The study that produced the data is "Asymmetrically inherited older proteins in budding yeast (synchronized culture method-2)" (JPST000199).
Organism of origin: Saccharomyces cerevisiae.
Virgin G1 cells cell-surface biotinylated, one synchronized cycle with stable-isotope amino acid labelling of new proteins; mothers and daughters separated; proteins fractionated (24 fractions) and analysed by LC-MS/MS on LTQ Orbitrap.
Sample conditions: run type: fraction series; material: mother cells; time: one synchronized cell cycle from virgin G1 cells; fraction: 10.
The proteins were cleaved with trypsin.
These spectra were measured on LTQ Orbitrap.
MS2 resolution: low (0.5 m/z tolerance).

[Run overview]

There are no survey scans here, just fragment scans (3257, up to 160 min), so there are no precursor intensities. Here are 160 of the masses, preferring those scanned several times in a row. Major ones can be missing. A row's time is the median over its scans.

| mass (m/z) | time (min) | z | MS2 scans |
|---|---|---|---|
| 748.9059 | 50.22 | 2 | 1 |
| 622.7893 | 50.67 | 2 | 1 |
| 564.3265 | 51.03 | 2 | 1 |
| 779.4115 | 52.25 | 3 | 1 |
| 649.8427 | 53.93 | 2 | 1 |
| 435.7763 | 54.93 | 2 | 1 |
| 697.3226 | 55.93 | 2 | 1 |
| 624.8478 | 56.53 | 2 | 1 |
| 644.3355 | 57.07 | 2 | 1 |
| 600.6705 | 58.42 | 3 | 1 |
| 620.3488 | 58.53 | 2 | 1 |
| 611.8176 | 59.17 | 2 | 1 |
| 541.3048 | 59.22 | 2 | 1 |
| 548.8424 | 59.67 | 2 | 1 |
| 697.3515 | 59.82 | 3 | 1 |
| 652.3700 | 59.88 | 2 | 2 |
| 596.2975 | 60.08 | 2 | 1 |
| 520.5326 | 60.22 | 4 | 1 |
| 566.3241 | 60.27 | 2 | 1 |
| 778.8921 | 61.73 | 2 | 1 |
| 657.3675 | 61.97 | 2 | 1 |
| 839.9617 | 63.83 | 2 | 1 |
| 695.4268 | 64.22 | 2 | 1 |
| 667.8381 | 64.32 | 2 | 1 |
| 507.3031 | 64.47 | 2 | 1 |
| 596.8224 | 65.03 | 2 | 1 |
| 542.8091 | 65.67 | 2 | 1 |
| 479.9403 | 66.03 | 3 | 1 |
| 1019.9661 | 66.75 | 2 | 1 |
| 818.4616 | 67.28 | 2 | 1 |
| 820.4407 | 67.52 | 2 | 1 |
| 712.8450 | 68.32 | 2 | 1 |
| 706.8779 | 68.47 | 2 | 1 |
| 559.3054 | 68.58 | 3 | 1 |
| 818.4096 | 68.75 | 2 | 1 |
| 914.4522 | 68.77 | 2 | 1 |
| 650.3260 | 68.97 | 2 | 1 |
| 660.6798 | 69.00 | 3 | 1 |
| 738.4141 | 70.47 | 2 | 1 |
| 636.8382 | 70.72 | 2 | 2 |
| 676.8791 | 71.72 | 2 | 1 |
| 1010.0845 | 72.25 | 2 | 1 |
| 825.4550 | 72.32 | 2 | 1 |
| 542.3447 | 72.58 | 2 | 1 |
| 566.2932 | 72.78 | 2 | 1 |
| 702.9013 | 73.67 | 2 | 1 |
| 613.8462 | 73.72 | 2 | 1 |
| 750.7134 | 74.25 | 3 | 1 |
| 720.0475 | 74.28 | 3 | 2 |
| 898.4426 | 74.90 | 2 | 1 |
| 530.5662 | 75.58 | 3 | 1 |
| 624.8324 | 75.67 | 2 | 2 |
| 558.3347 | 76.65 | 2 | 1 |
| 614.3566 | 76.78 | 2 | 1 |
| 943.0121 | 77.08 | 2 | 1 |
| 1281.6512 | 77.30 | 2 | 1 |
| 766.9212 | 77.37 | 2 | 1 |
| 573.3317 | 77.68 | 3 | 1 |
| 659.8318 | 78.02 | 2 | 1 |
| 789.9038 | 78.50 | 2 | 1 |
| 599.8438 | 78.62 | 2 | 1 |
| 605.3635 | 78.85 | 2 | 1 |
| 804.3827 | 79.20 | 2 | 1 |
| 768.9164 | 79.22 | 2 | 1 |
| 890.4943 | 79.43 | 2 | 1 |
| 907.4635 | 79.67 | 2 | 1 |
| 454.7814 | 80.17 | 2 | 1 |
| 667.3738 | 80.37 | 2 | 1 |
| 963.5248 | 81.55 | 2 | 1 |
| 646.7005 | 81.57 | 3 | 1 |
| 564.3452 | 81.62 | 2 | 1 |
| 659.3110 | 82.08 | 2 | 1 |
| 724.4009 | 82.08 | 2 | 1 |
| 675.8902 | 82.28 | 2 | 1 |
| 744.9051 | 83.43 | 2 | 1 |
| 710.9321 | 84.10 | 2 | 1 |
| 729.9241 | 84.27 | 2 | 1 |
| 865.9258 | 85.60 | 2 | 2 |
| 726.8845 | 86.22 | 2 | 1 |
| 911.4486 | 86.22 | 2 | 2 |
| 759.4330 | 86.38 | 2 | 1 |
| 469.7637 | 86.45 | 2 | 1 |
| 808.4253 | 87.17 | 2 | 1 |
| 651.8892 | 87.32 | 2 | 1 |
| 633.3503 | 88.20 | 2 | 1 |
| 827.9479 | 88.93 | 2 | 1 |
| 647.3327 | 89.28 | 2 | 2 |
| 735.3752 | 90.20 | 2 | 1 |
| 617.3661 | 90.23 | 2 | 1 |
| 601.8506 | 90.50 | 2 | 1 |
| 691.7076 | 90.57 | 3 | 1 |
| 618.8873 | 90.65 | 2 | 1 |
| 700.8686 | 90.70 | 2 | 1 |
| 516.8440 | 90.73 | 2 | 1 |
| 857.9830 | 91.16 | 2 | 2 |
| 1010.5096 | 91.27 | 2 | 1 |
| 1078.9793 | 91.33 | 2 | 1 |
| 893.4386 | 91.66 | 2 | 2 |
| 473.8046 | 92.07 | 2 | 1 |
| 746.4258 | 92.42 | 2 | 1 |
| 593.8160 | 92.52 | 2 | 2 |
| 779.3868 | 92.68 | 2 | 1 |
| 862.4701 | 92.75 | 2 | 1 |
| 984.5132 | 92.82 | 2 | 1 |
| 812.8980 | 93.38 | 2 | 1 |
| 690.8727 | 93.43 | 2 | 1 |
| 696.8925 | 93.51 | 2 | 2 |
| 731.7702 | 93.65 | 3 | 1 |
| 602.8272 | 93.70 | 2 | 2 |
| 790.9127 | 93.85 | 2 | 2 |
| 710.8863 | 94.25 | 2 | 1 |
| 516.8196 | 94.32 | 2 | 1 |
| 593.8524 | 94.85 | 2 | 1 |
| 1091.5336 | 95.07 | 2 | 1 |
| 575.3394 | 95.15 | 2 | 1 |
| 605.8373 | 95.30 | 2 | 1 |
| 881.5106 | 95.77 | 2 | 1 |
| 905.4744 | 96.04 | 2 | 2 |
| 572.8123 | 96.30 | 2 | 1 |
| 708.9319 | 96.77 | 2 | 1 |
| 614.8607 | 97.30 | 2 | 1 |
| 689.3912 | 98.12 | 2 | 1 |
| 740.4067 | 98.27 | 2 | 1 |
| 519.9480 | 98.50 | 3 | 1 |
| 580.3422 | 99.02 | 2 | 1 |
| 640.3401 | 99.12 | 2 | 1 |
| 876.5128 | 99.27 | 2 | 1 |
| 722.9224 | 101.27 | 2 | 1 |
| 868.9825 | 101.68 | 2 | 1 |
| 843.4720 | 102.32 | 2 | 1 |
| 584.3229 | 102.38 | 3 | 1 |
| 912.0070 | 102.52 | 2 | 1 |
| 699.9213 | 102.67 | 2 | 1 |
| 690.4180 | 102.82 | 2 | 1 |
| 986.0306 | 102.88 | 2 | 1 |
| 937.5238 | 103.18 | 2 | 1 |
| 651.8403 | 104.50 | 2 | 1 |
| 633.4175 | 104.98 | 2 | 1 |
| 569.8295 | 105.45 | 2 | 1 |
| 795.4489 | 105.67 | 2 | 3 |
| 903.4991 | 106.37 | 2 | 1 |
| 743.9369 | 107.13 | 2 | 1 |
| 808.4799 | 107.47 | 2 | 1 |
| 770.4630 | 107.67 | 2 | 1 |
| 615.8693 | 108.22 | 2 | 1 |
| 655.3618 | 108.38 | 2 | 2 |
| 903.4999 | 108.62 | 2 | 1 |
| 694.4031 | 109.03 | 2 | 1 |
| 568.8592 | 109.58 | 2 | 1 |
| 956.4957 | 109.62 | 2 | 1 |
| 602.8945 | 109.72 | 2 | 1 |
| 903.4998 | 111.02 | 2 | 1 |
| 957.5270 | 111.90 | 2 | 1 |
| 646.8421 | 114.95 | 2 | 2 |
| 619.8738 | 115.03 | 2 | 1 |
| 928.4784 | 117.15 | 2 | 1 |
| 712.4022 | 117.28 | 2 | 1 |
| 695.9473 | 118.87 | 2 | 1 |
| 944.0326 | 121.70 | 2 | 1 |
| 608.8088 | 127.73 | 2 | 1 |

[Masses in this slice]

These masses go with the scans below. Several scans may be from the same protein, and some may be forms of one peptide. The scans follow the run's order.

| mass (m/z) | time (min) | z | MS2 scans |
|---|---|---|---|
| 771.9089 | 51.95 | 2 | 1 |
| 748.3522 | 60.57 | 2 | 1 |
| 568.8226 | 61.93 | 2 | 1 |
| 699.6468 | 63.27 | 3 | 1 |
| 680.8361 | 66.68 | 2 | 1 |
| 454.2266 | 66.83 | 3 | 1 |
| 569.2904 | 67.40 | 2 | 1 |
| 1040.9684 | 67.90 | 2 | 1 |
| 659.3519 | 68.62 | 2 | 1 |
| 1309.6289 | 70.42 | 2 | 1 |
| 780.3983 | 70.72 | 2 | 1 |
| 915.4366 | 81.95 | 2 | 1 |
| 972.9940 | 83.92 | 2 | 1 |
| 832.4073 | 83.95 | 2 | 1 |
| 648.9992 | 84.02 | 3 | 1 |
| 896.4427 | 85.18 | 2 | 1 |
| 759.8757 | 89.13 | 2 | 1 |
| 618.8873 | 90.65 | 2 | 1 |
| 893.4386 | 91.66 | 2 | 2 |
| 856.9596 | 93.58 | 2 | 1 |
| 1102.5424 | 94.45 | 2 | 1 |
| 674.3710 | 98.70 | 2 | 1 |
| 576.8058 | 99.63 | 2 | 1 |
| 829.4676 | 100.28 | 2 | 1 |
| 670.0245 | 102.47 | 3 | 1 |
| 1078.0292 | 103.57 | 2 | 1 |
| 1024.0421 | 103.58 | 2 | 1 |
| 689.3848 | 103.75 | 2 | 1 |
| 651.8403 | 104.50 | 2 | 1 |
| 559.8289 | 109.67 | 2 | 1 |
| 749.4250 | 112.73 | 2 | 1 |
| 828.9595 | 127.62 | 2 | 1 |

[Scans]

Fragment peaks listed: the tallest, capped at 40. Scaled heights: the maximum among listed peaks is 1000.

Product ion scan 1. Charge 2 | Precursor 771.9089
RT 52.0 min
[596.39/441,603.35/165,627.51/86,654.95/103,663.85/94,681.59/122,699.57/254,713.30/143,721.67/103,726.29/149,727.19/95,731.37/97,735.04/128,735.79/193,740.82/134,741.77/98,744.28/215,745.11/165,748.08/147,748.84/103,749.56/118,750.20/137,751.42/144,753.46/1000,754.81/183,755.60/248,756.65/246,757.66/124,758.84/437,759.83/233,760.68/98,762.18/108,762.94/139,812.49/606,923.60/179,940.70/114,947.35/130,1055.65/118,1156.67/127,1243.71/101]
Putative peptide: TPTSTDQPLPGPTPK(+6) (90%)
Assignments:
[596.39/441 ?,603.35/165 b6,627.51/86 ?,654.95/103 ?,663.85/94 ?,681.59/122 ?,699.57/254 ?,713.30/143 b7-H2O,721.67/103 y14++,726.29/149 ?,727.19/95 ?,731.37/97 b7,735.04/128 ?,735.79/193 ?,740.82/134 ?,741.77/98 ?,744.28/215 ?,745.11/165 ?,748.08/147 ?,748.84/103 ?,749.56/118 ?,750.20/137 ?,751.42/144 ?,753.46/1000 ?,754.81/183 ?,755.60/248 ?,756.65/246 ?,757.66/124 ?,758.84/437 ?,759.83/233 ?,760.68/98 ?,762.18/108 ?,762.94/139 prec-H2O++,812.49/606 y8,923.60/179 y9-NH3 or b9-H2O,940.70/114 y9,947.35/130 ?,1055.65/118 y10,1156.67/127 y11,1243.71/101 y12]

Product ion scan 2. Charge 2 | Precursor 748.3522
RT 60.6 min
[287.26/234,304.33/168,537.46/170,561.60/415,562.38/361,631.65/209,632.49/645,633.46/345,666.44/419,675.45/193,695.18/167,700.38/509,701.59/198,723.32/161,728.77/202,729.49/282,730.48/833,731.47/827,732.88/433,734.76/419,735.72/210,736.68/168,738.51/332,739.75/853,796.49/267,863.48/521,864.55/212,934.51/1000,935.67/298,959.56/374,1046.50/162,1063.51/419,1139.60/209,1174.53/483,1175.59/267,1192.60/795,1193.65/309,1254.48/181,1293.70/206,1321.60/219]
Putative peptide: FREEAYYSQFR (99%)
Assignments:
[287.26/234 b2-NH3,304.33/168 b2,537.46/170 y4,561.60/415 ?,562.38/361 ?,631.65/209 ?,632.49/645 ?,633.46/345 ?,666.44/419 ?,675.45/193 ?,695.18/167 ?,700.38/509 y5,701.59/198 ?,723.32/161 ?,728.77/202 ?,729.49/282 ?,730.48/833 ?,731.47/827 ?,732.88/433 ?,734.76/419 ?,735.72/210 ?,736.68/168 ?,738.51/332 ?,739.75/853 prec-H2O++,796.49/267 b6,863.48/521 y6,864.55/212 y6 13C,934.51/1000 y7,935.67/298 y7 13C,959.56/374 b7,1046.50/162 b8,1063.51/419 y8,1139.60/209 ?,1174.53/483 b9,1175.59/267 b9 13C,1192.60/795 y9,1193.65/309 y9 13C,1254.48/181 ?,1293.70/206 a10,1321.60/219 b10]

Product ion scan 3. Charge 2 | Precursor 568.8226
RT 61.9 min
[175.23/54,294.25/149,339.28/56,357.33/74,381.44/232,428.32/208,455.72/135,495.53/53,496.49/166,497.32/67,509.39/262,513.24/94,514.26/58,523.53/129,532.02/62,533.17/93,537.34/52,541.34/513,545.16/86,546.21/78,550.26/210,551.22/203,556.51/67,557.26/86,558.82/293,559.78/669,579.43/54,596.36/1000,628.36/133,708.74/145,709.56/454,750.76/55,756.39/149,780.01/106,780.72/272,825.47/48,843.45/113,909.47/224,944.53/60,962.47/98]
Putative peptide: AGVEAISQSLR(+6) (99%)
Assignments:
[175.23/54 ?,294.25/149 y2,339.28/56 b4-H2O,357.33/74 b4,381.44/232 ?,428.32/208 b5,455.72/135 ?,495.53/53 ?,496.49/166 ?,497.32/67 ?,509.39/262 y4,513.24/94 ?,514.26/58 ?,523.53/129 ?,532.02/62 ?,533.17/93 ?,537.34/52 ?,541.34/513 b6,545.16/86 ?,546.21/78 ?,550.26/210 ?,551.22/203 ?,556.51/67 ?,557.26/86 ?,558.82/293 ?,559.78/669 prec-H2O++,579.43/54 y5-NH3,596.36/1000 y5,628.36/133 b7,708.74/145 ?,709.56/454 y6,750.76/55 ?,756.39/149 b8,780.01/106 ?,780.72/272 ?,825.47/48 b9-H2O,843.45/113 b9,909.47/224 y8,944.53/60 ?,962.47/98 ?]

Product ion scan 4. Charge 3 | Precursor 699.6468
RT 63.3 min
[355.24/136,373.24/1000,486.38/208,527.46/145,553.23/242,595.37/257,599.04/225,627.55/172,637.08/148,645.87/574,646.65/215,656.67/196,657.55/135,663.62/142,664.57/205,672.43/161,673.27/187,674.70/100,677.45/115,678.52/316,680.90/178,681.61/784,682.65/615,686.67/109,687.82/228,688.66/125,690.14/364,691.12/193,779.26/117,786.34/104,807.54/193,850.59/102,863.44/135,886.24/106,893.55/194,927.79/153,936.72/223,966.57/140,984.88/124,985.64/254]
Putative peptide: KPTAFFDC(cam)HMM(ox)VENPEK (50%); KPTAFFDC(cam)HM(ox)MVENPEK (40%)
Assignments (top candidate):
[355.24/136 y3-H2O,373.24/1000 y3,486.38/208 ?,527.46/145 ?,553.23/242 b9++,595.37/257 ?,599.04/225 ?,627.55/172 ?,637.08/148 ?,645.87/574 y10++,646.65/215 ?,656.67/196 ?,657.55/135 ?,663.62/142 ?,664.57/205 ?,672.43/161 ?,673.27/187 ?,674.70/100 ?,677.45/115 ?,678.52/316 ?,680.90/178 ?,681.61/784 ?,682.65/615 ?,686.67/109 ?,687.82/228 ?,688.66/125 ?,690.14/364 ?,691.12/193 ?,779.26/117 ?,786.34/104 ?,807.54/193 b7,850.59/102 y13++,863.44/135 ?,886.24/106 y14++,893.55/194 ?,927.79/153 ?,936.72/223 y15++,966.57/140 ?,984.88/124 y16++,985.64/254 ?]

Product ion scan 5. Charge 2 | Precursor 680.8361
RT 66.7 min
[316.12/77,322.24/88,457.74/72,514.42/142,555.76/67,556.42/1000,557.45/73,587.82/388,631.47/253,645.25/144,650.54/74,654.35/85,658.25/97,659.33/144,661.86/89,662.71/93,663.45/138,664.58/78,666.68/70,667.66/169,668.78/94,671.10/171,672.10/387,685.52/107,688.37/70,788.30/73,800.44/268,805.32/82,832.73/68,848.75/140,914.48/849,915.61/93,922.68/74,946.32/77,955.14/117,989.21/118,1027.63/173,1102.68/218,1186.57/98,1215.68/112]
Putative peptide: VSFINDEPHFR (99%)
Assignments:
[316.12/77 b3-H2O,322.24/88 y2,457.74/72 y7++,514.42/142 y8++,555.76/67 ?,556.42/1000 y4,557.45/73 y4 13C,587.82/388 y9++,631.47/253 y10++,645.25/144 ?,650.54/74 ?,654.35/85 ?,658.25/97 ?,659.33/144 b6-NH3,661.86/89 ?,662.71/93 ?,663.45/138 ?,664.58/78 ?,666.68/70 ?,667.66/169 ?,668.78/94 ?,671.10/171 ?,672.10/387 prec-H2O++,685.52/107 y5,688.37/70 ?,788.30/73 b7-NH3,800.44/268 y6,805.32/82 b7,832.73/68 ?,848.75/140 ?,914.48/849 y7,915.61/93 y7 13C,922.68/74 ?,946.32/77 ?,955.14/117 ?,989.21/118 ?,1027.63/173 y8,1102.68/218 ?,1186.57/98 b10,1215.68/112 ?]

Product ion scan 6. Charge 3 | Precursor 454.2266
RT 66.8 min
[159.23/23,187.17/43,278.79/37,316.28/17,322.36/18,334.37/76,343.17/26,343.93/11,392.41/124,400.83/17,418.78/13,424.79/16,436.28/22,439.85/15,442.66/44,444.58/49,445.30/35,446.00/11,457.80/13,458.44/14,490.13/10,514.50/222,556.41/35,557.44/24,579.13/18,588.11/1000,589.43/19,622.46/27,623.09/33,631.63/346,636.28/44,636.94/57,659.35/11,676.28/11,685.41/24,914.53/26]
The same neutral mass as scan 5, in a different charge state and at about the same time. Recurring here: scan 5's y4, y5, y7, y8++, y9++ and y10++.
Putative peptide: VSFINDEPHFR (99%)
Assignments:
[159.23/23 a2,187.17/43 b2,278.79/37 y4++,316.28/17 ?,322.36/18 ?,334.37/76 b3,343.17/26 ?,343.93/11 ?,392.41/124 y9+++ or y6-NH3++,400.83/17 ?,418.78/13 ?,424.79/16 ?,436.28/22 ?,439.85/15 ?,442.66/44 ?,444.58/49 ?,445.30/35 ?,446.00/11 ?,457.80/13 ?,458.44/14 ?,490.13/10 ?,514.50/222 y8++,556.41/35 y4,557.44/24 ?,579.13/18 ?,588.11/1000 y9++,589.43/19 ?,622.46/27 y10-H2O++,623.09/33 ?,631.63/346 y10++,636.28/44 ?,636.94/57 ?,659.35/11 ?,676.28/11 ?,685.41/24 y5,914.53/26 y7]

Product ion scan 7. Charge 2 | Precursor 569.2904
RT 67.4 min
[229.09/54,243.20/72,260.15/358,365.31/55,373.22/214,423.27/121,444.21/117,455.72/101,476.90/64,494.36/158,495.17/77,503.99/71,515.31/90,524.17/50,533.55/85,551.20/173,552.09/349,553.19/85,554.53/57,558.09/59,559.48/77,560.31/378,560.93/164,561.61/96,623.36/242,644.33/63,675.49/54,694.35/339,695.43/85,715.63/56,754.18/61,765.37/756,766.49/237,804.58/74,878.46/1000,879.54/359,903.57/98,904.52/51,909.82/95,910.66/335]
Putative peptide: MQIAAEAFTR (99%)
Assignments:
[229.09/54 ?,243.20/72 b2-NH3,260.15/358 b2,365.31/55 ?,373.22/214 b3,423.27/121 y3,444.21/117 b4,455.72/101 ?,476.90/64 ?,494.36/158 y4,495.17/77 ?,503.99/71 y9++,515.31/90 b5,524.17/50 ?,533.55/85 ?,551.20/173 ?,552.09/349 ?,553.19/85 ?,554.53/57 ?,558.09/59 ?,559.48/77 ?,560.31/378 prec-H2O++,560.93/164 ?,561.61/96 ?,623.36/242 y5,644.33/63 b6,675.49/54 ?,694.35/339 y6,695.43/85 y6 13C,715.63/56 ?,754.18/61 ?,765.37/756 y7,766.49/237 y7 13C,804.58/74 ?,878.46/1000 y8,879.54/359 y8 13C,903.57/98 ?,904.52/51 ?,909.82/95 ?,910.66/335 ?]

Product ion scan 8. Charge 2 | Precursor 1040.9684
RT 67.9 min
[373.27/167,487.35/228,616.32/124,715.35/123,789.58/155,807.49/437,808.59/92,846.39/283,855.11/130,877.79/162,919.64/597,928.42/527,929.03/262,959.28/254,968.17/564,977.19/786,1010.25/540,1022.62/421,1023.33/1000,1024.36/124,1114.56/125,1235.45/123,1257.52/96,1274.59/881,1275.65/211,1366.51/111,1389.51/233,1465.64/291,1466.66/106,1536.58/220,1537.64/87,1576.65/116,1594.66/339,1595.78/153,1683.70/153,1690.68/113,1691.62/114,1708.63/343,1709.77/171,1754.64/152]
Putative peptide: KPTAFFDC(cam)HMMVENPEK (99%)
Assignments:
[373.27/167 y3,487.35/228 y4,616.32/124 y5,715.35/123 y6,789.58/155 ?,807.49/437 b7,808.59/92 b7 13C,846.39/283 y7,855.11/130 b14++,877.79/162 y14++,919.64/597 y15-H2O++,928.42/527 y15++,929.03/262 ?,959.28/254 ?,968.17/564 b16++ or y16-H2O++,977.19/786 y16++ or y8,1010.25/540 ?,1022.62/421 ?,1023.33/1000 ?,1024.36/124 ?,1114.56/125 y9,1235.45/123 b10,1257.52/96 y10-NH3,1274.59/881 y10,1275.65/211 y10 13C,1366.51/111 b11,1389.51/233 y11,1465.64/291 b12,1466.66/106 b12 13C,1536.58/220 y12,1537.64/87 y12 13C,1576.65/116 b13-H2O,1594.66/339 b13,1595.78/153 b13 13C,1683.70/153 y13,1690.68/113 b14-H2O,1691.62/114 b14-H2O 13C,1708.63/343 b14,1709.77/171 b14 13C,1754.64/152 y14]

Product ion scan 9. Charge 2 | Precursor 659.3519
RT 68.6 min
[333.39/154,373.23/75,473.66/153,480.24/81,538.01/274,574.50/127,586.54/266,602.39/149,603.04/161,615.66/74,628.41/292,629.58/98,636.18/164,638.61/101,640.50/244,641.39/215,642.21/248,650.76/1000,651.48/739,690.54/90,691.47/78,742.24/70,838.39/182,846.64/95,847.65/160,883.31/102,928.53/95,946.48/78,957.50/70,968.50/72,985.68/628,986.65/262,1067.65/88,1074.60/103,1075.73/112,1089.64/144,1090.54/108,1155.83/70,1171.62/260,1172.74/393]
Putative peptide: NEEVRPIFWK (99%)
Assignments:
[333.39/154 y2,373.23/75 b3,473.66/153 y7++,480.24/81 y3,538.01/274 y8++,574.50/127 ?,586.54/266 b9++,602.39/149 y9++,603.04/161 ?,615.66/74 ?,628.41/292 b5,629.58/98 b5 13C,636.18/164 ?,638.61/101 ?,640.50/244 ?,641.39/215 ?,642.21/248 ?,650.76/1000 prec-H2O++,651.48/739 ?,690.54/90 y5,691.47/78 ?,742.24/70 ?,838.39/182 b7,846.64/95 y6,847.65/160 ?,883.31/102 ?,928.53/95 y7-NH3,946.48/78 ?,957.50/70 a8,968.50/72 b8-NH3,985.68/628 b8,986.65/262 b8 13C,1067.65/88 ?,1074.60/103 y8,1075.73/112 ?,1089.64/144 ?,1090.54/108 ?,1155.83/70 ?,1171.62/260 b9,1172.74/393 ?]

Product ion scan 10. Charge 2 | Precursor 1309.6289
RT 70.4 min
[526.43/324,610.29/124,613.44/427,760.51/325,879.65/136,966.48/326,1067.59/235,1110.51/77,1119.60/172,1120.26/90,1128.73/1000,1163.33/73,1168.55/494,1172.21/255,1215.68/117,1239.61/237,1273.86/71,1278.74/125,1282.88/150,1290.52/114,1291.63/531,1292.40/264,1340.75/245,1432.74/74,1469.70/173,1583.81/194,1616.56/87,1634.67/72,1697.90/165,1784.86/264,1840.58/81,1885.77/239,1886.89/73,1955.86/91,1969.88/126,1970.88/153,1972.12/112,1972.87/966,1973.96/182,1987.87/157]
Putative peptide: STSSPSVSTSNNETATTSLFSPANPK(+6) (99%)
Assignments:
[526.43/324 ?,610.29/124 ?,613.44/427 ?,760.51/325 ?,879.65/136 y8,966.48/326 y9,1067.59/235 y10,1110.51/77 ?,1119.60/172 y22-H2O++,1120.26/90 ?,1128.73/1000 y22++,1163.33/73 y23-H2O++,1168.55/494 y11,1172.21/255 y23++,1215.68/117 y24++,1239.61/237 y12,1273.86/71 ?,1278.74/125 ?,1282.88/150 ?,1290.52/114 ?,1291.63/531 ?,1292.40/264 ?,1340.75/245 y13,1432.74/74 b15-H2O,1469.70/173 y14,1583.81/194 y15,1616.56/87 ?,1634.67/72 b17-H2O,1697.90/165 y16,1784.86/264 y17,1840.58/81 ?,1885.77/239 y18,1886.89/73 y18 13C,1955.86/91 y19-NH3,1969.88/126 ?,1970.88/153 ?,1972.12/112 ?,1972.87/966 y19,1973.96/182 y19 13C,1987.87/157 ?]

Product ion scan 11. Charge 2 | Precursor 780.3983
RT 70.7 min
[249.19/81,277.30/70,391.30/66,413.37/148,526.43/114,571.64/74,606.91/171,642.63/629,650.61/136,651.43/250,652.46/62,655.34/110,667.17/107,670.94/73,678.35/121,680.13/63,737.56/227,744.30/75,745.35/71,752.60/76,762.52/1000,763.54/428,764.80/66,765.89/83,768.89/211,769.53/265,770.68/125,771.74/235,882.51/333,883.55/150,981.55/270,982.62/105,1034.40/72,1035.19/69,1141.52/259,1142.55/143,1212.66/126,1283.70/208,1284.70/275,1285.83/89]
Putative peptide: YIAAC(cam)VINEIHEK (99%)
Assignments:
[249.19/81 a2,277.30/70 b2,391.30/66 a4,413.37/148 y3,526.43/114 y4,571.64/74 y9++,606.91/171 y10++,642.63/629 y11++,650.61/136 ?,651.43/250 ?,652.46/62 ?,655.34/110 y5,667.17/107 ?,670.94/73 ?,678.35/121 b6,680.13/63 ?,737.56/227 ?,744.30/75 ?,745.35/71 ?,752.60/76 ?,762.52/1000 ?,763.54/428 ?,764.80/66 ?,765.89/83 ?,768.89/211 ?,769.53/265 y6,770.68/125 y6 13C,771.74/235 prec-H2O++,882.51/333 y7,883.55/150 y7 13C,981.55/270 y8,982.62/105 y8 13C,1034.40/72 b9,1035.19/69 ?,1141.52/259 y9,1142.55/143 y9 13C,1212.66/126 y10,1283.70/208 y11,1284.70/275 b11,1285.83/89 b11 13C]

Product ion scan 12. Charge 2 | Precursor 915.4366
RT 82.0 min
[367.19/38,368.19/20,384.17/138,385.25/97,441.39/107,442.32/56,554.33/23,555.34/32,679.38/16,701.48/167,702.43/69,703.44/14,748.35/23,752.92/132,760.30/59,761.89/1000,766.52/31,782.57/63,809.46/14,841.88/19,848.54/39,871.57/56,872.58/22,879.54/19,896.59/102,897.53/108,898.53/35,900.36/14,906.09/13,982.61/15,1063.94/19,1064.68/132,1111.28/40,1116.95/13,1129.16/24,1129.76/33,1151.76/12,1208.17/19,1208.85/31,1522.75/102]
Putative peptide: FC(cam)PGC(cam)GSPLFPVEAGTK(+6) (85%)
Assignments:
[367.19/38 ?,368.19/20 ?,384.17/138 ?,385.25/97 ?,441.39/107 ?,442.32/56 ?,554.33/23 ?,555.34/32 ?,679.38/16 b6,701.48/167 ?,702.43/69 ?,703.44/14 ?,748.35/23 b7-H2O,752.92/132 y15-H2O++,760.30/59 ?,761.89/1000 y15++,766.52/31 b7,782.57/63 ?,809.46/14 ?,841.88/19 ?,848.54/39 ?,871.57/56 ?,872.58/22 ?,879.54/19 ?,896.59/102 ?,897.53/108 ?,898.53/35 ?,900.36/14 ?,906.09/13 ?,982.61/15 ?,1063.94/19 ?,1064.68/132 y10,1111.28/40 ?,1116.95/13 ?,1129.16/24 ?,1129.76/33 ?,1151.76/12 ?,1208.17/19 ?,1208.85/31 y12,1522.75/102 y15]

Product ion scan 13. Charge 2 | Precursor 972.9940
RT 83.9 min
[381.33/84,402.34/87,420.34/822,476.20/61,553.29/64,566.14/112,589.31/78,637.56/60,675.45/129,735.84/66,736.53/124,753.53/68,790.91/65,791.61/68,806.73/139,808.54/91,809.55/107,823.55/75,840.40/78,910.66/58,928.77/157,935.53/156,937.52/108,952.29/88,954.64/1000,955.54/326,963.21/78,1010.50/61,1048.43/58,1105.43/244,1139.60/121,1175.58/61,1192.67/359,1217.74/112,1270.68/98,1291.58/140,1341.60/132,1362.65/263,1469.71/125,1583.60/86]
Putative peptide: AANLGGVAVSGLEMAQNSQK (99%)
Assignments:
[381.33/84 ?,402.34/87 ?,420.34/822 ?,476.20/61 y4,553.29/64 y10++,566.14/112 b7-NH3,589.31/78 ?,637.56/60 ?,675.45/129 y6,735.84/66 ?,736.53/124 b9-NH3,753.53/68 b9,790.91/65 ?,791.61/68 ?,806.73/139 ?,808.54/91 ?,809.55/107 ?,823.55/75 b10-NH3,840.40/78 b10,910.66/58 ?,928.77/157 ?,935.53/156 y8,937.52/108 y19++,952.29/88 ?,954.64/1000 ?,955.54/326 ?,963.21/78 ?,1010.50/61 b12,1048.43/58 y9,1105.43/244 y10,1139.60/121 b13,1175.58/61 y11-NH3,1192.67/359 y11,1217.74/112 ?,1270.68/98 b14,1291.58/140 y12,1341.60/132 b15,1362.65/263 y13,1469.71/125 b16,1583.60/86 b17]

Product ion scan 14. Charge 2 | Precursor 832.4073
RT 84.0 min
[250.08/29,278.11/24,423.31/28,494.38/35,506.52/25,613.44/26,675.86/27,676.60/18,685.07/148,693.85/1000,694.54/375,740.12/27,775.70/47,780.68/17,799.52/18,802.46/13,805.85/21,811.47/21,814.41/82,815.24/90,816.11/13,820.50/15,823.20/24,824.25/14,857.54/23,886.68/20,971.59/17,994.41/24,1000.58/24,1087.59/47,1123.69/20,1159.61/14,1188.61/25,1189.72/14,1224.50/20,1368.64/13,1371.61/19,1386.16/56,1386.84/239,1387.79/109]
Putative peptide: NYPTTSNSWLAFEK(+6) (99%)
Assignments:
[250.08/29 a2,278.11/24 b2,423.31/28 ?,494.38/35 ?,506.52/25 ?,613.44/26 y5,675.86/27 ?,676.60/18 ?,685.07/148 y12-H2O++,693.85/1000 y12++,694.54/375 ?,740.12/27 ?,775.70/47 y13++,780.68/17 ?,799.52/18 y6,802.46/13 ?,805.85/21 ?,811.47/21 ?,814.41/82 ?,815.24/90 ?,816.11/13 ?,820.50/15 ?,823.20/24 ?,824.25/14 ?,857.54/23 ?,886.68/20 y7,971.59/17 ?,994.41/24 ?,1000.58/24 y8,1087.59/47 y9,1123.69/20 ?,1159.61/14 ?,1188.61/25 y10,1189.72/14 y10 13C,1224.50/20 ?,1368.64/13 ?,1371.61/19 ?,1386.16/56 ?,1386.84/239 y12,1387.79/109 y12 13C]

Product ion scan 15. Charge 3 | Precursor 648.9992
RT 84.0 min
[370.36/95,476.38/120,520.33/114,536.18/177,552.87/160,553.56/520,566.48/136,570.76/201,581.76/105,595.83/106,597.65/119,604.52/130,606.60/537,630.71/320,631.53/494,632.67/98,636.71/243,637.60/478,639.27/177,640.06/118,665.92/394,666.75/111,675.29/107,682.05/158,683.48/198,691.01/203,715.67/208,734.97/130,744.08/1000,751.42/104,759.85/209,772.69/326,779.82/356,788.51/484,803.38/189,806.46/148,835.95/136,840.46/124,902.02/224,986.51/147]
Same neutral mass as scan 13, in a different charge state and at about the same time. Shared peaks include scan 13's b10, y4, y6 and y10++.
Putative peptide: AANLGGVAVSGLEMAQNSQK (90%)
Assignments:
[370.36/95 b4,476.38/120 y4,520.33/114 ?,536.18/177 ?,552.87/160 ?,553.56/520 y10++,566.48/136 ?,570.76/201 b13++,581.76/105 ?,595.83/106 ?,597.65/119 ?,604.52/130 y5,606.60/537 ?,630.71/320 ?,631.53/494 ?,632.67/98 ?,636.71/243 ?,637.60/478 ?,639.27/177 ?,640.06/118 ?,665.92/394 ?,666.75/111 ?,675.29/107 y6,682.05/158 y13++,683.48/198 ?,691.01/203 ?,715.67/208 ?,734.97/130 ?,744.08/1000 ?,751.42/104 ?,759.85/209 y15++,772.69/326 ?,779.82/356 ?,788.51/484 y16++,803.38/189 ?,806.46/148 y7,835.95/136 b18++ or y17-H2O++,840.46/124 b10,902.02/224 y18++,986.51/147 ?]

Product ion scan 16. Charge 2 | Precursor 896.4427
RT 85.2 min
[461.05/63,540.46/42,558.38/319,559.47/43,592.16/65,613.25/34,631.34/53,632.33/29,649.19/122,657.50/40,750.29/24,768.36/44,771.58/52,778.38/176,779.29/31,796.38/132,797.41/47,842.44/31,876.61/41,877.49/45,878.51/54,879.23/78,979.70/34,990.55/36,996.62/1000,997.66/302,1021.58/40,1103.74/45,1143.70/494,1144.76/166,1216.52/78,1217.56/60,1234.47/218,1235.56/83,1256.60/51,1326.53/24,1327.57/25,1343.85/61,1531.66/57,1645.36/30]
Putative peptide: MMGESIFPGANVPTVNK (99%)
Assignments:
[461.05/63 ?,540.46/42 y5-H2O,558.38/319 y5,559.47/43 y5 13C,592.16/65 ?,613.25/34 ?,631.34/53 b6-H2O,632.33/29 b6-H2O 13C,649.19/122 b6,657.50/40 y6,750.29/24 ?,768.36/44 a7,771.58/52 y7,778.38/176 b7-H2O,779.29/31 b7-H2O 13C,796.38/132 b7,797.41/47 b7 13C,842.44/31 y8,876.61/41 ?,877.49/45 ?,878.51/54 ?,879.23/78 ?,979.70/34 y10-NH3,990.55/36 ?,996.62/1000 y10,997.66/302 y10 13C,1021.58/40 b10,1103.74/45 ?,1143.70/494 y11,1144.76/166 y11 13C,1216.52/78 b12-H2O,1217.56/60 ?,1234.47/218 b12,1235.56/83 b12 13C,1256.60/51 y12,1326.53/24 ?,1327.57/25 ?,1343.85/61 y13,1531.66/57 b15,1645.36/30 ?]

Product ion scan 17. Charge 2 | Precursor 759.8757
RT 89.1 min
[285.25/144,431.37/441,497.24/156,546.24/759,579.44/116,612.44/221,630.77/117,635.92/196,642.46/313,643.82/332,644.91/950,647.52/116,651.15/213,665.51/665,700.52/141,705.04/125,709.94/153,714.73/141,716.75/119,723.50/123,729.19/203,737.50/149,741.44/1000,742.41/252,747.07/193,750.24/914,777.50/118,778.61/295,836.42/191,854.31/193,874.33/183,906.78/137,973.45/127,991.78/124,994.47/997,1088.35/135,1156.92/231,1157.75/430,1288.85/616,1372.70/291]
Putative peptide: VMMYSEILDFHK(+6) (99%)
Assignments:
[285.25/144 ?,431.37/441 ?,497.24/156 ?,546.24/759 ?,579.44/116 y9++,612.44/221 b5,630.77/117 ?,635.92/196 y10-H2O++,642.46/313 ?,643.82/332 ?,644.91/950 y10++,647.52/116 y5-H2O,651.15/213 ?,665.51/665 y5,700.52/141 ?,705.04/125 ?,709.94/153 ?,714.73/141 ?,716.75/119 ?,723.50/123 b6-H2O,729.19/203 ?,737.50/149 ?,741.44/1000 b6,742.41/252 b6 13C,747.07/193 ?,750.24/914 ?,777.50/118 ?,778.61/295 y6,836.42/191 b7-H2O,854.31/193 ?,874.33/183 ?,906.78/137 ?,973.45/127 ?,991.78/124 ?,994.47/997 y8,1088.35/135 ?,1156.92/231 ?,1157.75/430 y9,1288.85/616 y10,1372.70/291 ?]

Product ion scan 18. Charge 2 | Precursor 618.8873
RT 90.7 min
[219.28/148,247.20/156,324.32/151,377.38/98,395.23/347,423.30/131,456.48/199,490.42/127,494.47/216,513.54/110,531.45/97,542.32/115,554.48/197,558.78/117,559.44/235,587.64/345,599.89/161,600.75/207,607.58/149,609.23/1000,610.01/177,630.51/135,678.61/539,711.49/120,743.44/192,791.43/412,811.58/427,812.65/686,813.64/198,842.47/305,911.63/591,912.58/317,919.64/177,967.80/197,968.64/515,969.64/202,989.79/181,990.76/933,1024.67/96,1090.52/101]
Putative peptide: FVAQIAIVELK(+6) (99%)
Assignments:
[219.28/148 a2,247.20/156 b2,324.32/151 ?,377.38/98 y3-H2O,395.23/347 y3,423.30/131 ?,456.48/199 ?,490.42/127 ?,494.47/216 y4,513.54/110 ?,531.45/97 ?,542.32/115 b5-NH3,554.48/197 ?,558.78/117 ?,559.44/235 b5,587.64/345 ?,599.89/161 ?,600.75/207 ?,607.58/149 y5,609.23/1000 ?,610.01/177 ?,630.51/135 b6,678.61/539 y6,711.49/120 ?,743.44/192 b7,791.43/412 y7,811.58/427 ?,812.65/686 ?,813.64/198 ?,842.47/305 b8,911.63/591 ?,912.58/317 ?,919.64/177 y8,967.80/197 ?,968.64/515 ?,969.64/202 ?,989.79/181 ?,990.76/933 y9,1024.67/96 ?,1090.52/101 ?]

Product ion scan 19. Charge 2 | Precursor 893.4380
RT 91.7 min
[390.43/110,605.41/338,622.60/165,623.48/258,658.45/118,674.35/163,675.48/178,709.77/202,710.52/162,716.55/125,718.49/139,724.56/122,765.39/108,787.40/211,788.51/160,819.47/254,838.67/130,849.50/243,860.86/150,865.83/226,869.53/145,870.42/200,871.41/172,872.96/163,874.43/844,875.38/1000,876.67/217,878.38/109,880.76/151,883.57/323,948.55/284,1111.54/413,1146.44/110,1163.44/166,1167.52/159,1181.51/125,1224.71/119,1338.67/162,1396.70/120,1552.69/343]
Putative peptide: SSC(cam)LNLYETLSQGVSK (99%)
Assignments:
[390.43/110 y4,605.41/338 y6,622.60/165 ?,623.48/258 ?,658.45/118 ?,674.35/163 ?,675.48/178 b6,709.77/202 ?,710.52/162 ?,716.55/125 ?,718.49/139 y7,724.56/122 ?,765.39/108 ?,787.40/211 ?,788.51/160 ?,819.47/254 y8,838.67/130 ?,849.50/243 ?,860.86/150 ?,865.83/226 ?,869.53/145 ?,870.42/200 ?,871.41/172 ?,872.96/163 ?,874.43/844 ?,875.38/1000 ?,876.67/217 ?,878.38/109 ?,880.76/151 ?,883.57/323 ?,948.55/284 y9,1111.54/413 y10,1146.44/110 ?,1163.44/166 ?,1167.52/159 ?,1181.51/125 b10,1224.71/119 y11,1338.67/162 y12,1396.70/120 b12,1552.69/343 b14]

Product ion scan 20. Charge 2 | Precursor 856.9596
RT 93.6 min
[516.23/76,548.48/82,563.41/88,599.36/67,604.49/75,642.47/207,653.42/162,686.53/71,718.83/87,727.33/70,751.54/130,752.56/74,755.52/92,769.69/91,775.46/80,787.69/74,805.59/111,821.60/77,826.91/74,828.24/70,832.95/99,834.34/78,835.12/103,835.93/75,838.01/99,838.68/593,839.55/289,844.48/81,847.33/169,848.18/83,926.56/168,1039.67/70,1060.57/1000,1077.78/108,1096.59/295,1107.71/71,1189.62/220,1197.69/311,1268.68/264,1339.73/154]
Putative peptide: YPLAATGLSYISTVEK (99%)
Assignments:
[516.23/76 b5,548.48/82 ?,563.41/88 y5,599.36/67 ?,604.49/75 ?,642.47/207 ?,653.42/162 ?,686.53/71 ?,718.83/87 ?,727.33/70 ?,751.54/130 ?,752.56/74 ?,755.52/92 ?,769.69/91 ?,775.46/80 y15++,787.69/74 ?,805.59/111 ?,821.60/77 y7-H2O,826.91/74 ?,828.24/70 ?,832.95/99 ?,834.34/78 ?,835.12/103 ?,835.93/75 ?,838.01/99 ?,838.68/593 ?,839.55/289 ?,844.48/81 ?,847.33/169 ?,848.18/83 ?,926.56/168 y8,1039.67/70 y9,1060.57/1000 ?,1077.78/108 ?,1096.59/295 y10,1107.71/71 ?,1189.62/220 ?,1197.69/311 y11,1268.68/264 y12,1339.73/154 y13]

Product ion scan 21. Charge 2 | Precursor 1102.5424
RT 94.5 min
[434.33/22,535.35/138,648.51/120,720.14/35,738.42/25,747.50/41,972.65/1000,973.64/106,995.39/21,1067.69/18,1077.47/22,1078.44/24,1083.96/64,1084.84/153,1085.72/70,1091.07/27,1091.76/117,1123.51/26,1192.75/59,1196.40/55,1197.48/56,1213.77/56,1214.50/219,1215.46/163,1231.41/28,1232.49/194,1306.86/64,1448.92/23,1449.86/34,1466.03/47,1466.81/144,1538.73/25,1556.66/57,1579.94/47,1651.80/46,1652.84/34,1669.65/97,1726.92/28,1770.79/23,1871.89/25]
Putative peptide: SC(cam)TEFIC(cam)NTLPQVITTSAR(+6) (90%)
Assignments:
[434.33/22 ?,535.35/138 ?,648.51/120 ?,720.14/35 ?,738.42/25 b6,747.50/41 ?,972.65/1000 ?,973.64/106 ?,995.39/21 b8-NH3,1067.69/18 ?,1077.47/22 ?,1078.44/24 ?,1083.96/64 ?,1084.84/153 ?,1085.72/70 ?,1091.07/27 ?,1091.76/117 y10,1123.51/26 ?,1192.75/59 y11,1196.40/55 ?,1197.48/56 ?,1213.77/56 ?,1214.50/219 ?,1215.46/163 ?,1231.41/28 ?,1232.49/194 ?,1306.86/64 y12,1448.92/23 y13-H2O,1449.86/34 y13-NH3,1466.03/47 ?,1466.81/144 y13,1538.73/25 ?,1556.66/57 ?,1579.94/47 y14,1651.80/46 ?,1652.84/34 ?,1669.65/97 ?,1726.92/28 y15,1770.79/23 ?,1871.89/25 ?]

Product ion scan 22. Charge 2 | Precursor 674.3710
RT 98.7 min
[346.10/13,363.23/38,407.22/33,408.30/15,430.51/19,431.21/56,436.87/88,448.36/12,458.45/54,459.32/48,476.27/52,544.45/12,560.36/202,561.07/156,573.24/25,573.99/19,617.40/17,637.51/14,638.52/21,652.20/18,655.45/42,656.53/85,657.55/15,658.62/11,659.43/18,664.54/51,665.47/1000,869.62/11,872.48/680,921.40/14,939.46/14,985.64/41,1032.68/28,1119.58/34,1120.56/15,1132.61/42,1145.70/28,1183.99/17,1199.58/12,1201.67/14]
Putative peptide: QSFIPC(cam)IELIK (99%)
Assignments:
[346.10/13 ?,363.23/38 b3,407.22/33 ?,408.30/15 ?,430.51/19 ?,431.21/56 ?,436.87/88 y7++,448.36/12 ?,458.45/54 ?,459.32/48 ?,476.27/52 b4,544.45/12 ?,560.36/202 ?,561.07/156 ?,573.24/25 b5,573.99/19 ?,617.40/17 ?,637.51/14 ?,638.52/21 ?,652.20/18 ?,655.45/42 ?,656.53/85 ?,657.55/15 ?,658.62/11 ?,659.43/18 ?,664.54/51 ?,665.47/1000 prec-H2O++,869.62/11 ?,872.48/680 y7,921.40/14 ?,939.46/14 ?,985.64/41 y8,1032.68/28 ?,1119.58/34 ?,1120.56/15 ?,1132.61/42 y9,1145.70/28 ?,1183.99/17 ?,1199.58/12 ?,1201.67/14 ?]

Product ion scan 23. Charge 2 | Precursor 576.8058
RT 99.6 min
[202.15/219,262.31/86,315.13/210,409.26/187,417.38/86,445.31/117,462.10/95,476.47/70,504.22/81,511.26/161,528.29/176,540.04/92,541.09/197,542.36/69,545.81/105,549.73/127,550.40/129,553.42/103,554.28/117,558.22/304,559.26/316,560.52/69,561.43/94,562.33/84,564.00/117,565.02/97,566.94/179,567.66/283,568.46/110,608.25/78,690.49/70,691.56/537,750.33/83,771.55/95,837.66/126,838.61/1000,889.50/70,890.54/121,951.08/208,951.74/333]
Putative peptide: SNIFYLFDK(+6) (99%)
Assignments:
[202.15/219 b2,262.31/86 ?,315.13/210 b3,409.26/187 ?,417.38/86 ?,445.31/117 b4-NH3,462.10/95 ?,476.47/70 y7++,504.22/81 ?,511.26/161 y4-NH3,528.29/176 y4,540.04/92 ?,541.09/197 ?,542.36/69 ?,545.81/105 ?,549.73/127 ?,550.40/129 ?,553.42/103 ?,554.28/117 ?,558.22/304 ?,559.26/316 ?,560.52/69 ?,561.43/94 ?,562.33/84 ?,564.00/117 ?,565.02/97 ?,566.94/179 ?,567.66/283 ?,568.46/110 ?,608.25/78 b5-NH3,690.49/70 ?,691.56/537 y5,750.33/83 ?,771.55/95 ?,837.66/126 ?,838.61/1000 y6,889.50/70 ?,890.54/121 ?,951.08/208 ?,951.74/333 y7]

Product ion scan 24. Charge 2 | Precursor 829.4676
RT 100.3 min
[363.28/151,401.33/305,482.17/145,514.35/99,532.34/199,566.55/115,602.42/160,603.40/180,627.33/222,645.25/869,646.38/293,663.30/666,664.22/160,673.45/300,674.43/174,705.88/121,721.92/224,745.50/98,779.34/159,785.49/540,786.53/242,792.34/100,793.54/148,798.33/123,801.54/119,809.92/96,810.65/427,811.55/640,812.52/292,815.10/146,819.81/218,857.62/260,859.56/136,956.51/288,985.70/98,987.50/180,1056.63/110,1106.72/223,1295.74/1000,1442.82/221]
Putative peptide: SKFPEIVALAIENAR (99%)
Assignments:
[363.28/151 b3,401.33/305 b7++,482.17/145 ?,514.35/99 ?,532.34/199 ?,566.55/115 ?,602.42/160 y5,603.40/180 ?,627.33/222 ?,645.25/869 ?,646.38/293 ?,663.30/666 ?,664.22/160 ?,673.45/300 y6,674.43/174 ?,705.88/121 ?,721.92/224 y13++,745.50/98 ?,779.34/159 ?,785.49/540 ?,786.53/242 ?,792.34/100 ?,793.54/148 ?,798.33/123 ?,801.54/119 b7,809.92/96 ?,810.65/427 ?,811.55/640 ?,812.52/292 ?,815.10/146 ?,819.81/218 ?,857.62/260 y8,859.56/136 ?,956.51/288 y9,985.70/98 b9,987.50/180 ?,1056.63/110 b10,1106.72/223 ?,1295.74/1000 y12,1442.82/221 y13]

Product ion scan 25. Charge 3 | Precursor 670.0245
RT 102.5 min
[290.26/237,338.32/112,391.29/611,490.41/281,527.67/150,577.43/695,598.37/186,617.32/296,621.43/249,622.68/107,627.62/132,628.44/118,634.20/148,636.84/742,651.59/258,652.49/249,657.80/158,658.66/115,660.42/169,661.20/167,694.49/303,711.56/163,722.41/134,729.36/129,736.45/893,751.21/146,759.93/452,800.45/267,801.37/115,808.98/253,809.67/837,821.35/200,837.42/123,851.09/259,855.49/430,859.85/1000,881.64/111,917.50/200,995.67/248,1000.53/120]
Putative peptide: K(+6)YNQVSSLGAVLDMVTDR(+6) (40%)
Assignments:
[290.26/237 ?,338.32/112 ?,391.29/611 ?,490.41/281 ?,527.67/150 b10++,577.43/695 b11++,598.37/186 y11++,617.32/296 ?,621.43/249 b5-H2O,622.68/107 ?,627.62/132 ?,628.44/118 ?,634.20/148 b12++,636.84/742 ?,651.59/258 ?,652.49/249 ?,657.80/158 ?,658.66/115 ?,660.42/169 ?,661.20/167 ?,694.49/303 ?,711.56/163 ?,722.41/134 ?,729.36/129 ?,736.45/893 ?,751.21/146 ?,759.93/452 ?,800.45/267 ?,801.37/115 ?,808.98/253 ?,809.67/837 ?,821.35/200 ?,837.42/123 y7-H2O,851.09/259 ?,855.49/430 y7,859.85/1000 ?,881.64/111 ?,917.50/200 ?,995.67/248 ?,1000.53/120 ?]

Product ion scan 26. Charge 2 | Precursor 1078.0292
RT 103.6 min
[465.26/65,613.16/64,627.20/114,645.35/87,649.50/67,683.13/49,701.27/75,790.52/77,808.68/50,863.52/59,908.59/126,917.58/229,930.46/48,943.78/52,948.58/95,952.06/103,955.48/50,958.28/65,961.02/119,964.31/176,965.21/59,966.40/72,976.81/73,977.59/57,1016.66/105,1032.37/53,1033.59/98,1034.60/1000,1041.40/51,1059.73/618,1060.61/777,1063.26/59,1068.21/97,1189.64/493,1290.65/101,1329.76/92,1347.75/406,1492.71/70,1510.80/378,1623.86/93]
Putative peptide: SFSPIIYGTPWTQELC(cam)QK (99%)
Assignments:
[465.26/65 ?,613.16/64 ?,627.20/114 ?,645.35/87 b6,649.50/67 ?,683.13/49 ?,701.27/75 ?,790.52/77 b7-H2O,808.68/50 b7,863.52/59 ?,908.59/126 y15-H2O++,917.58/229 y15++,930.46/48 ?,943.78/52 ?,948.58/95 b9-H2O,952.06/103 y16-H2O++,955.48/50 ?,958.28/65 ?,961.02/119 y16++,964.31/176 ?,965.21/59 ?,966.40/72 ?,976.81/73 ?,977.59/57 ?,1016.66/105 ?,1032.37/53 ?,1033.59/98 ?,1034.60/1000 y17++,1041.40/51 ?,1059.73/618 ?,1060.61/777 ?,1063.26/59 ?,1068.21/97 ?,1189.64/493 y9,1290.65/101 y10,1329.76/92 y11-H2O,1347.75/406 y11,1492.71/70 y12-H2O,1510.80/378 y12,1623.86/93 y13]

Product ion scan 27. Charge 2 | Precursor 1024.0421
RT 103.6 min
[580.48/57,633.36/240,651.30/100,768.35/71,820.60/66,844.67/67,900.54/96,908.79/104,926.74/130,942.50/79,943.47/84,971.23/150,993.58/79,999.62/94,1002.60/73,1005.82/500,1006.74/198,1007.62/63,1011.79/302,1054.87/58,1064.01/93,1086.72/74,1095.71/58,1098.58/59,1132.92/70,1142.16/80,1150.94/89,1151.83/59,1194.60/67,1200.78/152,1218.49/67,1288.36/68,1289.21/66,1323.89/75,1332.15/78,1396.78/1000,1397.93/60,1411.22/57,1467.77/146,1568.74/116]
Putative peptide: FFLATAPVNWQENQIIR (90%)
Assignments:
[580.48/57 b5,633.36/240 b6-H2O,651.30/100 b6,768.35/71 ?,820.60/66 y14++,844.67/67 ?,900.54/96 y7,908.79/104 ?,926.74/130 ?,942.50/79 ?,943.47/84 b9-H2O,971.23/150 ?,993.58/79 ?,999.62/94 ?,1002.60/73 ?,1005.82/500 ?,1006.74/198 ?,1007.62/63 ?,1011.79/302 ?,1054.87/58 ?,1064.01/93 ?,1086.72/74 y8,1095.71/58 ?,1098.58/59 ?,1132.92/70 ?,1142.16/80 ?,1150.94/89 ?,1151.83/59 ?,1194.60/67 ?,1200.78/152 y9,1218.49/67 ?,1288.36/68 ?,1289.21/66 ?,1323.89/75 ?,1332.15/78 ?,1396.78/1000 y11,1397.93/60 y11 13C,1411.22/57 ?,1467.77/146 y12,1568.74/116 y13]

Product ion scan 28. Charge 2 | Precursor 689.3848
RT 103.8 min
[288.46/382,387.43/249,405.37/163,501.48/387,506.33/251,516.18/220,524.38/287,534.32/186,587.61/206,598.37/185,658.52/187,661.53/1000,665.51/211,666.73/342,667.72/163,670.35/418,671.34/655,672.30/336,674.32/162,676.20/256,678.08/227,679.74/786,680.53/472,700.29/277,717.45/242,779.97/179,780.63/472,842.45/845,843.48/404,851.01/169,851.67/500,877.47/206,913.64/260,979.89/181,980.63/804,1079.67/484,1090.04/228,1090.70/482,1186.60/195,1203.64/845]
Putative peptide: ANIVEALC(cam)NVIR(+6) (80%)
Assignments:
[288.46/382 ?,387.43/249 ?,405.37/163 ?,501.48/387 ?,506.33/251 ?,516.18/220 ?,524.38/287 ?,534.32/186 ?,587.61/206 ?,598.37/185 b6,658.52/187 ?,661.53/1000 ?,665.51/211 ?,666.73/342 ?,667.72/163 ?,670.35/418 ?,671.34/655 ?,672.30/336 ?,674.32/162 ?,676.20/256 ?,678.08/227 ?,679.74/786 ?,680.53/472 ?,700.29/277 ?,717.45/242 ?,779.97/179 ?,780.63/472 y6,842.45/845 ?,843.48/404 ?,851.01/169 ?,851.67/500 y7,877.47/206 ?,913.64/260 ?,979.89/181 ?,980.63/804 y8,1079.67/484 y9,1090.04/228 ?,1090.70/482 ?,1186.60/195 ?,1203.64/845 ?]

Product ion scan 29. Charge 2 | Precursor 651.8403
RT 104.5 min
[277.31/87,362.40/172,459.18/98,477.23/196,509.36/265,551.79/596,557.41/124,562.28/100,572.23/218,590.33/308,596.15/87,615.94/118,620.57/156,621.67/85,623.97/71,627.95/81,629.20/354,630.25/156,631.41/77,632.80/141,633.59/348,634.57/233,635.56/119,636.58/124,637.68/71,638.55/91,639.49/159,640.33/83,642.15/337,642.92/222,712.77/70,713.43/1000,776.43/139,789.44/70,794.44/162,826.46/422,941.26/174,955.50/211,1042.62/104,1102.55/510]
Putative peptide: SIFEIGFFTNK (99%)
Assignments:
[277.31/87 ?,362.40/172 ?,459.18/98 b4-H2O,477.23/196 b4,509.36/265 y4,551.79/596 y9++,557.41/124 ?,562.28/100 ?,572.23/218 b5-H2O,590.33/308 b5,596.15/87 ?,615.94/118 ?,620.57/156 ?,621.67/85 ?,623.97/71 ?,627.95/81 ?,629.20/354 ?,630.25/156 ?,631.41/77 ?,632.80/141 ?,633.59/348 ?,634.57/233 ?,635.56/119 ?,636.58/124 ?,637.68/71 ?,638.55/91 ?,639.49/159 ?,640.33/83 ?,642.15/337 ?,642.92/222 ?,712.77/70 ?,713.43/1000 y6,776.43/139 b7-H2O,789.44/70 ?,794.44/162 b7,826.46/422 y7,941.26/174 ?,955.50/211 y8,1042.62/104 b9,1102.55/510 y9]

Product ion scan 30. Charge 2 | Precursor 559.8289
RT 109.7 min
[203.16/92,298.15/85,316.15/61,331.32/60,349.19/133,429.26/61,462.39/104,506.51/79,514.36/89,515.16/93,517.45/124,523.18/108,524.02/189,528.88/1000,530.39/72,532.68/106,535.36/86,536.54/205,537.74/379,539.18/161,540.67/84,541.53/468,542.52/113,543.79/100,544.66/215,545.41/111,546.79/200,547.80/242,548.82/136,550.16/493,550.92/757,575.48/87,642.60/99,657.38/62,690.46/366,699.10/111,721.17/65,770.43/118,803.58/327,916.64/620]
Putative peptide: TTLLDILAMK (99%)
Assignments:
[203.16/92 b2,298.15/85 b3-H2O,316.15/61 b3,331.32/60 y3-H2O,349.19/133 y3,429.26/61 b4,462.39/104 y4,506.51/79 ?,514.36/89 ?,515.16/93 ?,517.45/124 ?,523.18/108 ?,524.02/189 ?,528.88/1000 ?,530.39/72 ?,532.68/106 ?,535.36/86 ?,536.54/205 ?,537.74/379 ?,539.18/161 ?,540.67/84 ?,541.53/468 ?,542.52/113 ?,543.79/100 ?,544.66/215 ?,545.41/111 ?,546.79/200 ?,547.80/242 ?,548.82/136 ?,550.16/493 ?,550.92/757 prec-H2O++,575.48/87 y5,642.60/99 ?,657.38/62 b6,690.46/366 y6,699.10/111 ?,721.17/65 ?,770.43/118 b7,803.58/327 y7,916.64/620 y8]

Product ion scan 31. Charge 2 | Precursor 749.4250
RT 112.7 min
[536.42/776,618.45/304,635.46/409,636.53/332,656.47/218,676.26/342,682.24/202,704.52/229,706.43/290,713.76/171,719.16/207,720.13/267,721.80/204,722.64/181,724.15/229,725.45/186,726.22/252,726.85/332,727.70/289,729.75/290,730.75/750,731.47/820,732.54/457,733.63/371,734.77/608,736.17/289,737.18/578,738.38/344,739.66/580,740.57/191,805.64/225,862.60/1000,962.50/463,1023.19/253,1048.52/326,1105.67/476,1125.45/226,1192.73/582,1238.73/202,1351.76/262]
Putative peptide: QIPAENLPVKFGGK (90%)
Assignments:
[536.42/776 y5,618.45/304 y6-NH3,635.46/409 y6,636.53/332 ?,656.47/218 ?,676.26/342 ?,682.24/202 ?,704.52/229 ?,706.43/290 ?,713.76/171 ?,719.16/207 ?,720.13/267 ?,721.80/204 ?,722.64/181 ?,724.15/229 ?,725.45/186 ?,726.22/252 ?,726.85/332 ?,727.70/289 ?,729.75/290 ?,730.75/750 ?,731.47/820 ?,732.54/457 y7,733.63/371 ?,734.77/608 ?,736.17/289 ?,737.18/578 ?,738.38/344 ?,739.66/580 ?,740.57/191 ?,805.64/225 ?,862.60/1000 ?,962.50/463 b9,1023.19/253 ?,1048.52/326 ?,1105.67/476 ?,1125.45/226 ?,1192.73/582 ?,1238.73/202 y12-H2O,1351.76/262 b13]

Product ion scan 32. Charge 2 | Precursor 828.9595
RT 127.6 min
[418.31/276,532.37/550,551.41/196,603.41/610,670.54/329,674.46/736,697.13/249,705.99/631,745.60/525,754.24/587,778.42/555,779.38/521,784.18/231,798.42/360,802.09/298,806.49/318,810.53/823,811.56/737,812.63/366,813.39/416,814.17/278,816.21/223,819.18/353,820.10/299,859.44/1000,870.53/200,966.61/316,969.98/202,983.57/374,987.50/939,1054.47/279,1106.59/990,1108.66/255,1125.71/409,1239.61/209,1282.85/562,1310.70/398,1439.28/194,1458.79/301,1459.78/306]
Putative peptide: unknown

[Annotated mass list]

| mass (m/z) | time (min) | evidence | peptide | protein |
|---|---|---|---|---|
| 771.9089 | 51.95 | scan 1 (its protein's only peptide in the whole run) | TPTSTDQPLPGPTPK(+6) | MGR1 (rests on one peptide) |
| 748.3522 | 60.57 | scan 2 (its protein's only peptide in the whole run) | FREEAYYSQFR | TCD2 (rests on one peptide) |
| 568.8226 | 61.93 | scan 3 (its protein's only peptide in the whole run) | AGVEAISQSLR(+6) | PRE5 (rests on one peptide) |
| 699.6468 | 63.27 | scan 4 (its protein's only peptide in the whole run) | KPTAFFDC(cam)HMM(ox)VENPEK (site uncertain) | RPE1 (rests on one peptide) |
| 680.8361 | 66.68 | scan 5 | VSFINDEPHFR | NQM1 |
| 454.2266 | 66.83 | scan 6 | VSFINDEPHFR | NQM1 |
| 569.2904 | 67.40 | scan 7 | MQIAAEAFTR | EMW1 |
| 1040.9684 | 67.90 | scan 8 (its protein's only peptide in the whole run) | KPTAFFDC(cam)HMMVENPEK | RPE1 (rests on one peptide) |
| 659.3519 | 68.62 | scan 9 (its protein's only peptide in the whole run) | NEEVRPIFWK | MET13 (rests on one peptide) |
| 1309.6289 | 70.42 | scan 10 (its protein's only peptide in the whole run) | STSSPSVSTSNNETATTSLFSPANPK(+6) | GIP3 (rests on one peptide) |
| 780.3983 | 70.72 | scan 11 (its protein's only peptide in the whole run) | YIAAC(cam)VINEIHEK | VPS13 (rests on one peptide) |
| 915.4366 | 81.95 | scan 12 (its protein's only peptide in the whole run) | FC(cam)PGC(cam)GSPLFPVEAGTK(+6) | NPY1 (rests on one peptide) |
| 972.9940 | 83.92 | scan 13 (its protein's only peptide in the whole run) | AANLGGVAVSGLEMAQNSQK | GDH3 (rests on one peptide) |
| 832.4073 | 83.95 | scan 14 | NYPTTSNSWLAFEK(+6) | MDN1 |
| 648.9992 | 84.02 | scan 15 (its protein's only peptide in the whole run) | AANLGGVAVSGLEMAQNSQK | GDH3 (rests on one peptide) |
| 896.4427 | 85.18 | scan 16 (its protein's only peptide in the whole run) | MMGESIFPGANVPTVNK | RRT2 (rests on one peptide) |
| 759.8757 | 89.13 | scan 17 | VMMYSEILDFHK(+6) | HOG1 |
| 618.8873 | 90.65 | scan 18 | FVAQIAIVELK(+6) | SUP35 |
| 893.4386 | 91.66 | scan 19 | SSC(cam)LNLYETLSQGVSK | RKR1 |
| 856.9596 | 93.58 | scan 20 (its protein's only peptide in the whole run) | YPLAATGLSYISTVEK | SRO7 (rests on one peptide) |
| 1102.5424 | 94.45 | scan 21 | SC(cam)TEFIC(cam)NTLPQVITTSAR(+6) | EMW1 |
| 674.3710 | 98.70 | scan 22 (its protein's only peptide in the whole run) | QSFIPC(cam)IELIK | AFG1 (rests on one peptide) |
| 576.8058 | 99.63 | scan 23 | SNIFYLFDK(+6) | ADP1 |
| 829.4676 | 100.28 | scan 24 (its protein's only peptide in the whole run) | SKFPEIVALAIENAR | UTP21 (rests on one peptide) |
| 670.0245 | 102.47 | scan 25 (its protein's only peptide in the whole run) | K(+6)YNQVSSLGAVLDMVTDR(+6) (only a guess) | PIS1, if the peptide is right (rests on one peptide) |
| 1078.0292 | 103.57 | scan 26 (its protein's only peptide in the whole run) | SFSPIIYGTPWTQELC(cam)QK | PMT1 (rests on one peptide) |
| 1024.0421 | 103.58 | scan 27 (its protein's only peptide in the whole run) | FFLATAPVNWQENQIIR | STE12 (rests on one peptide) |
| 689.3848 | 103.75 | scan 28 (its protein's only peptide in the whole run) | ANIVEALC(cam)NVIR(+6) (uncertain) | TOM1, if the peptide is right (rests on one peptide) |
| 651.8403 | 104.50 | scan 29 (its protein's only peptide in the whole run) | SIFEIGFFTNK | PMR1 (rests on one peptide) |
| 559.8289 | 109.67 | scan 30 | TTLLDILAMK | ADP1 |
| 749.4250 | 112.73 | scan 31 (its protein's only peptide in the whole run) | QIPAENLPVKFGGK | SEC14 (rests on one peptide) |
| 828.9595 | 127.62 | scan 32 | not assigned | - |

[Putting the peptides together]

- Scans 7 and 21: 2 peptides of Essential for maintenance of the cell wall protein 1 (EMW1, P42842). These scans cover residues 653-662 and 775-793 of its 904 residues.
- Scans 23 and 30: 2 peptides of Probable ATP-dependent permease (ADP1, P25371). These scans cover residues 430-439 and 592-600 of its 1049 residues.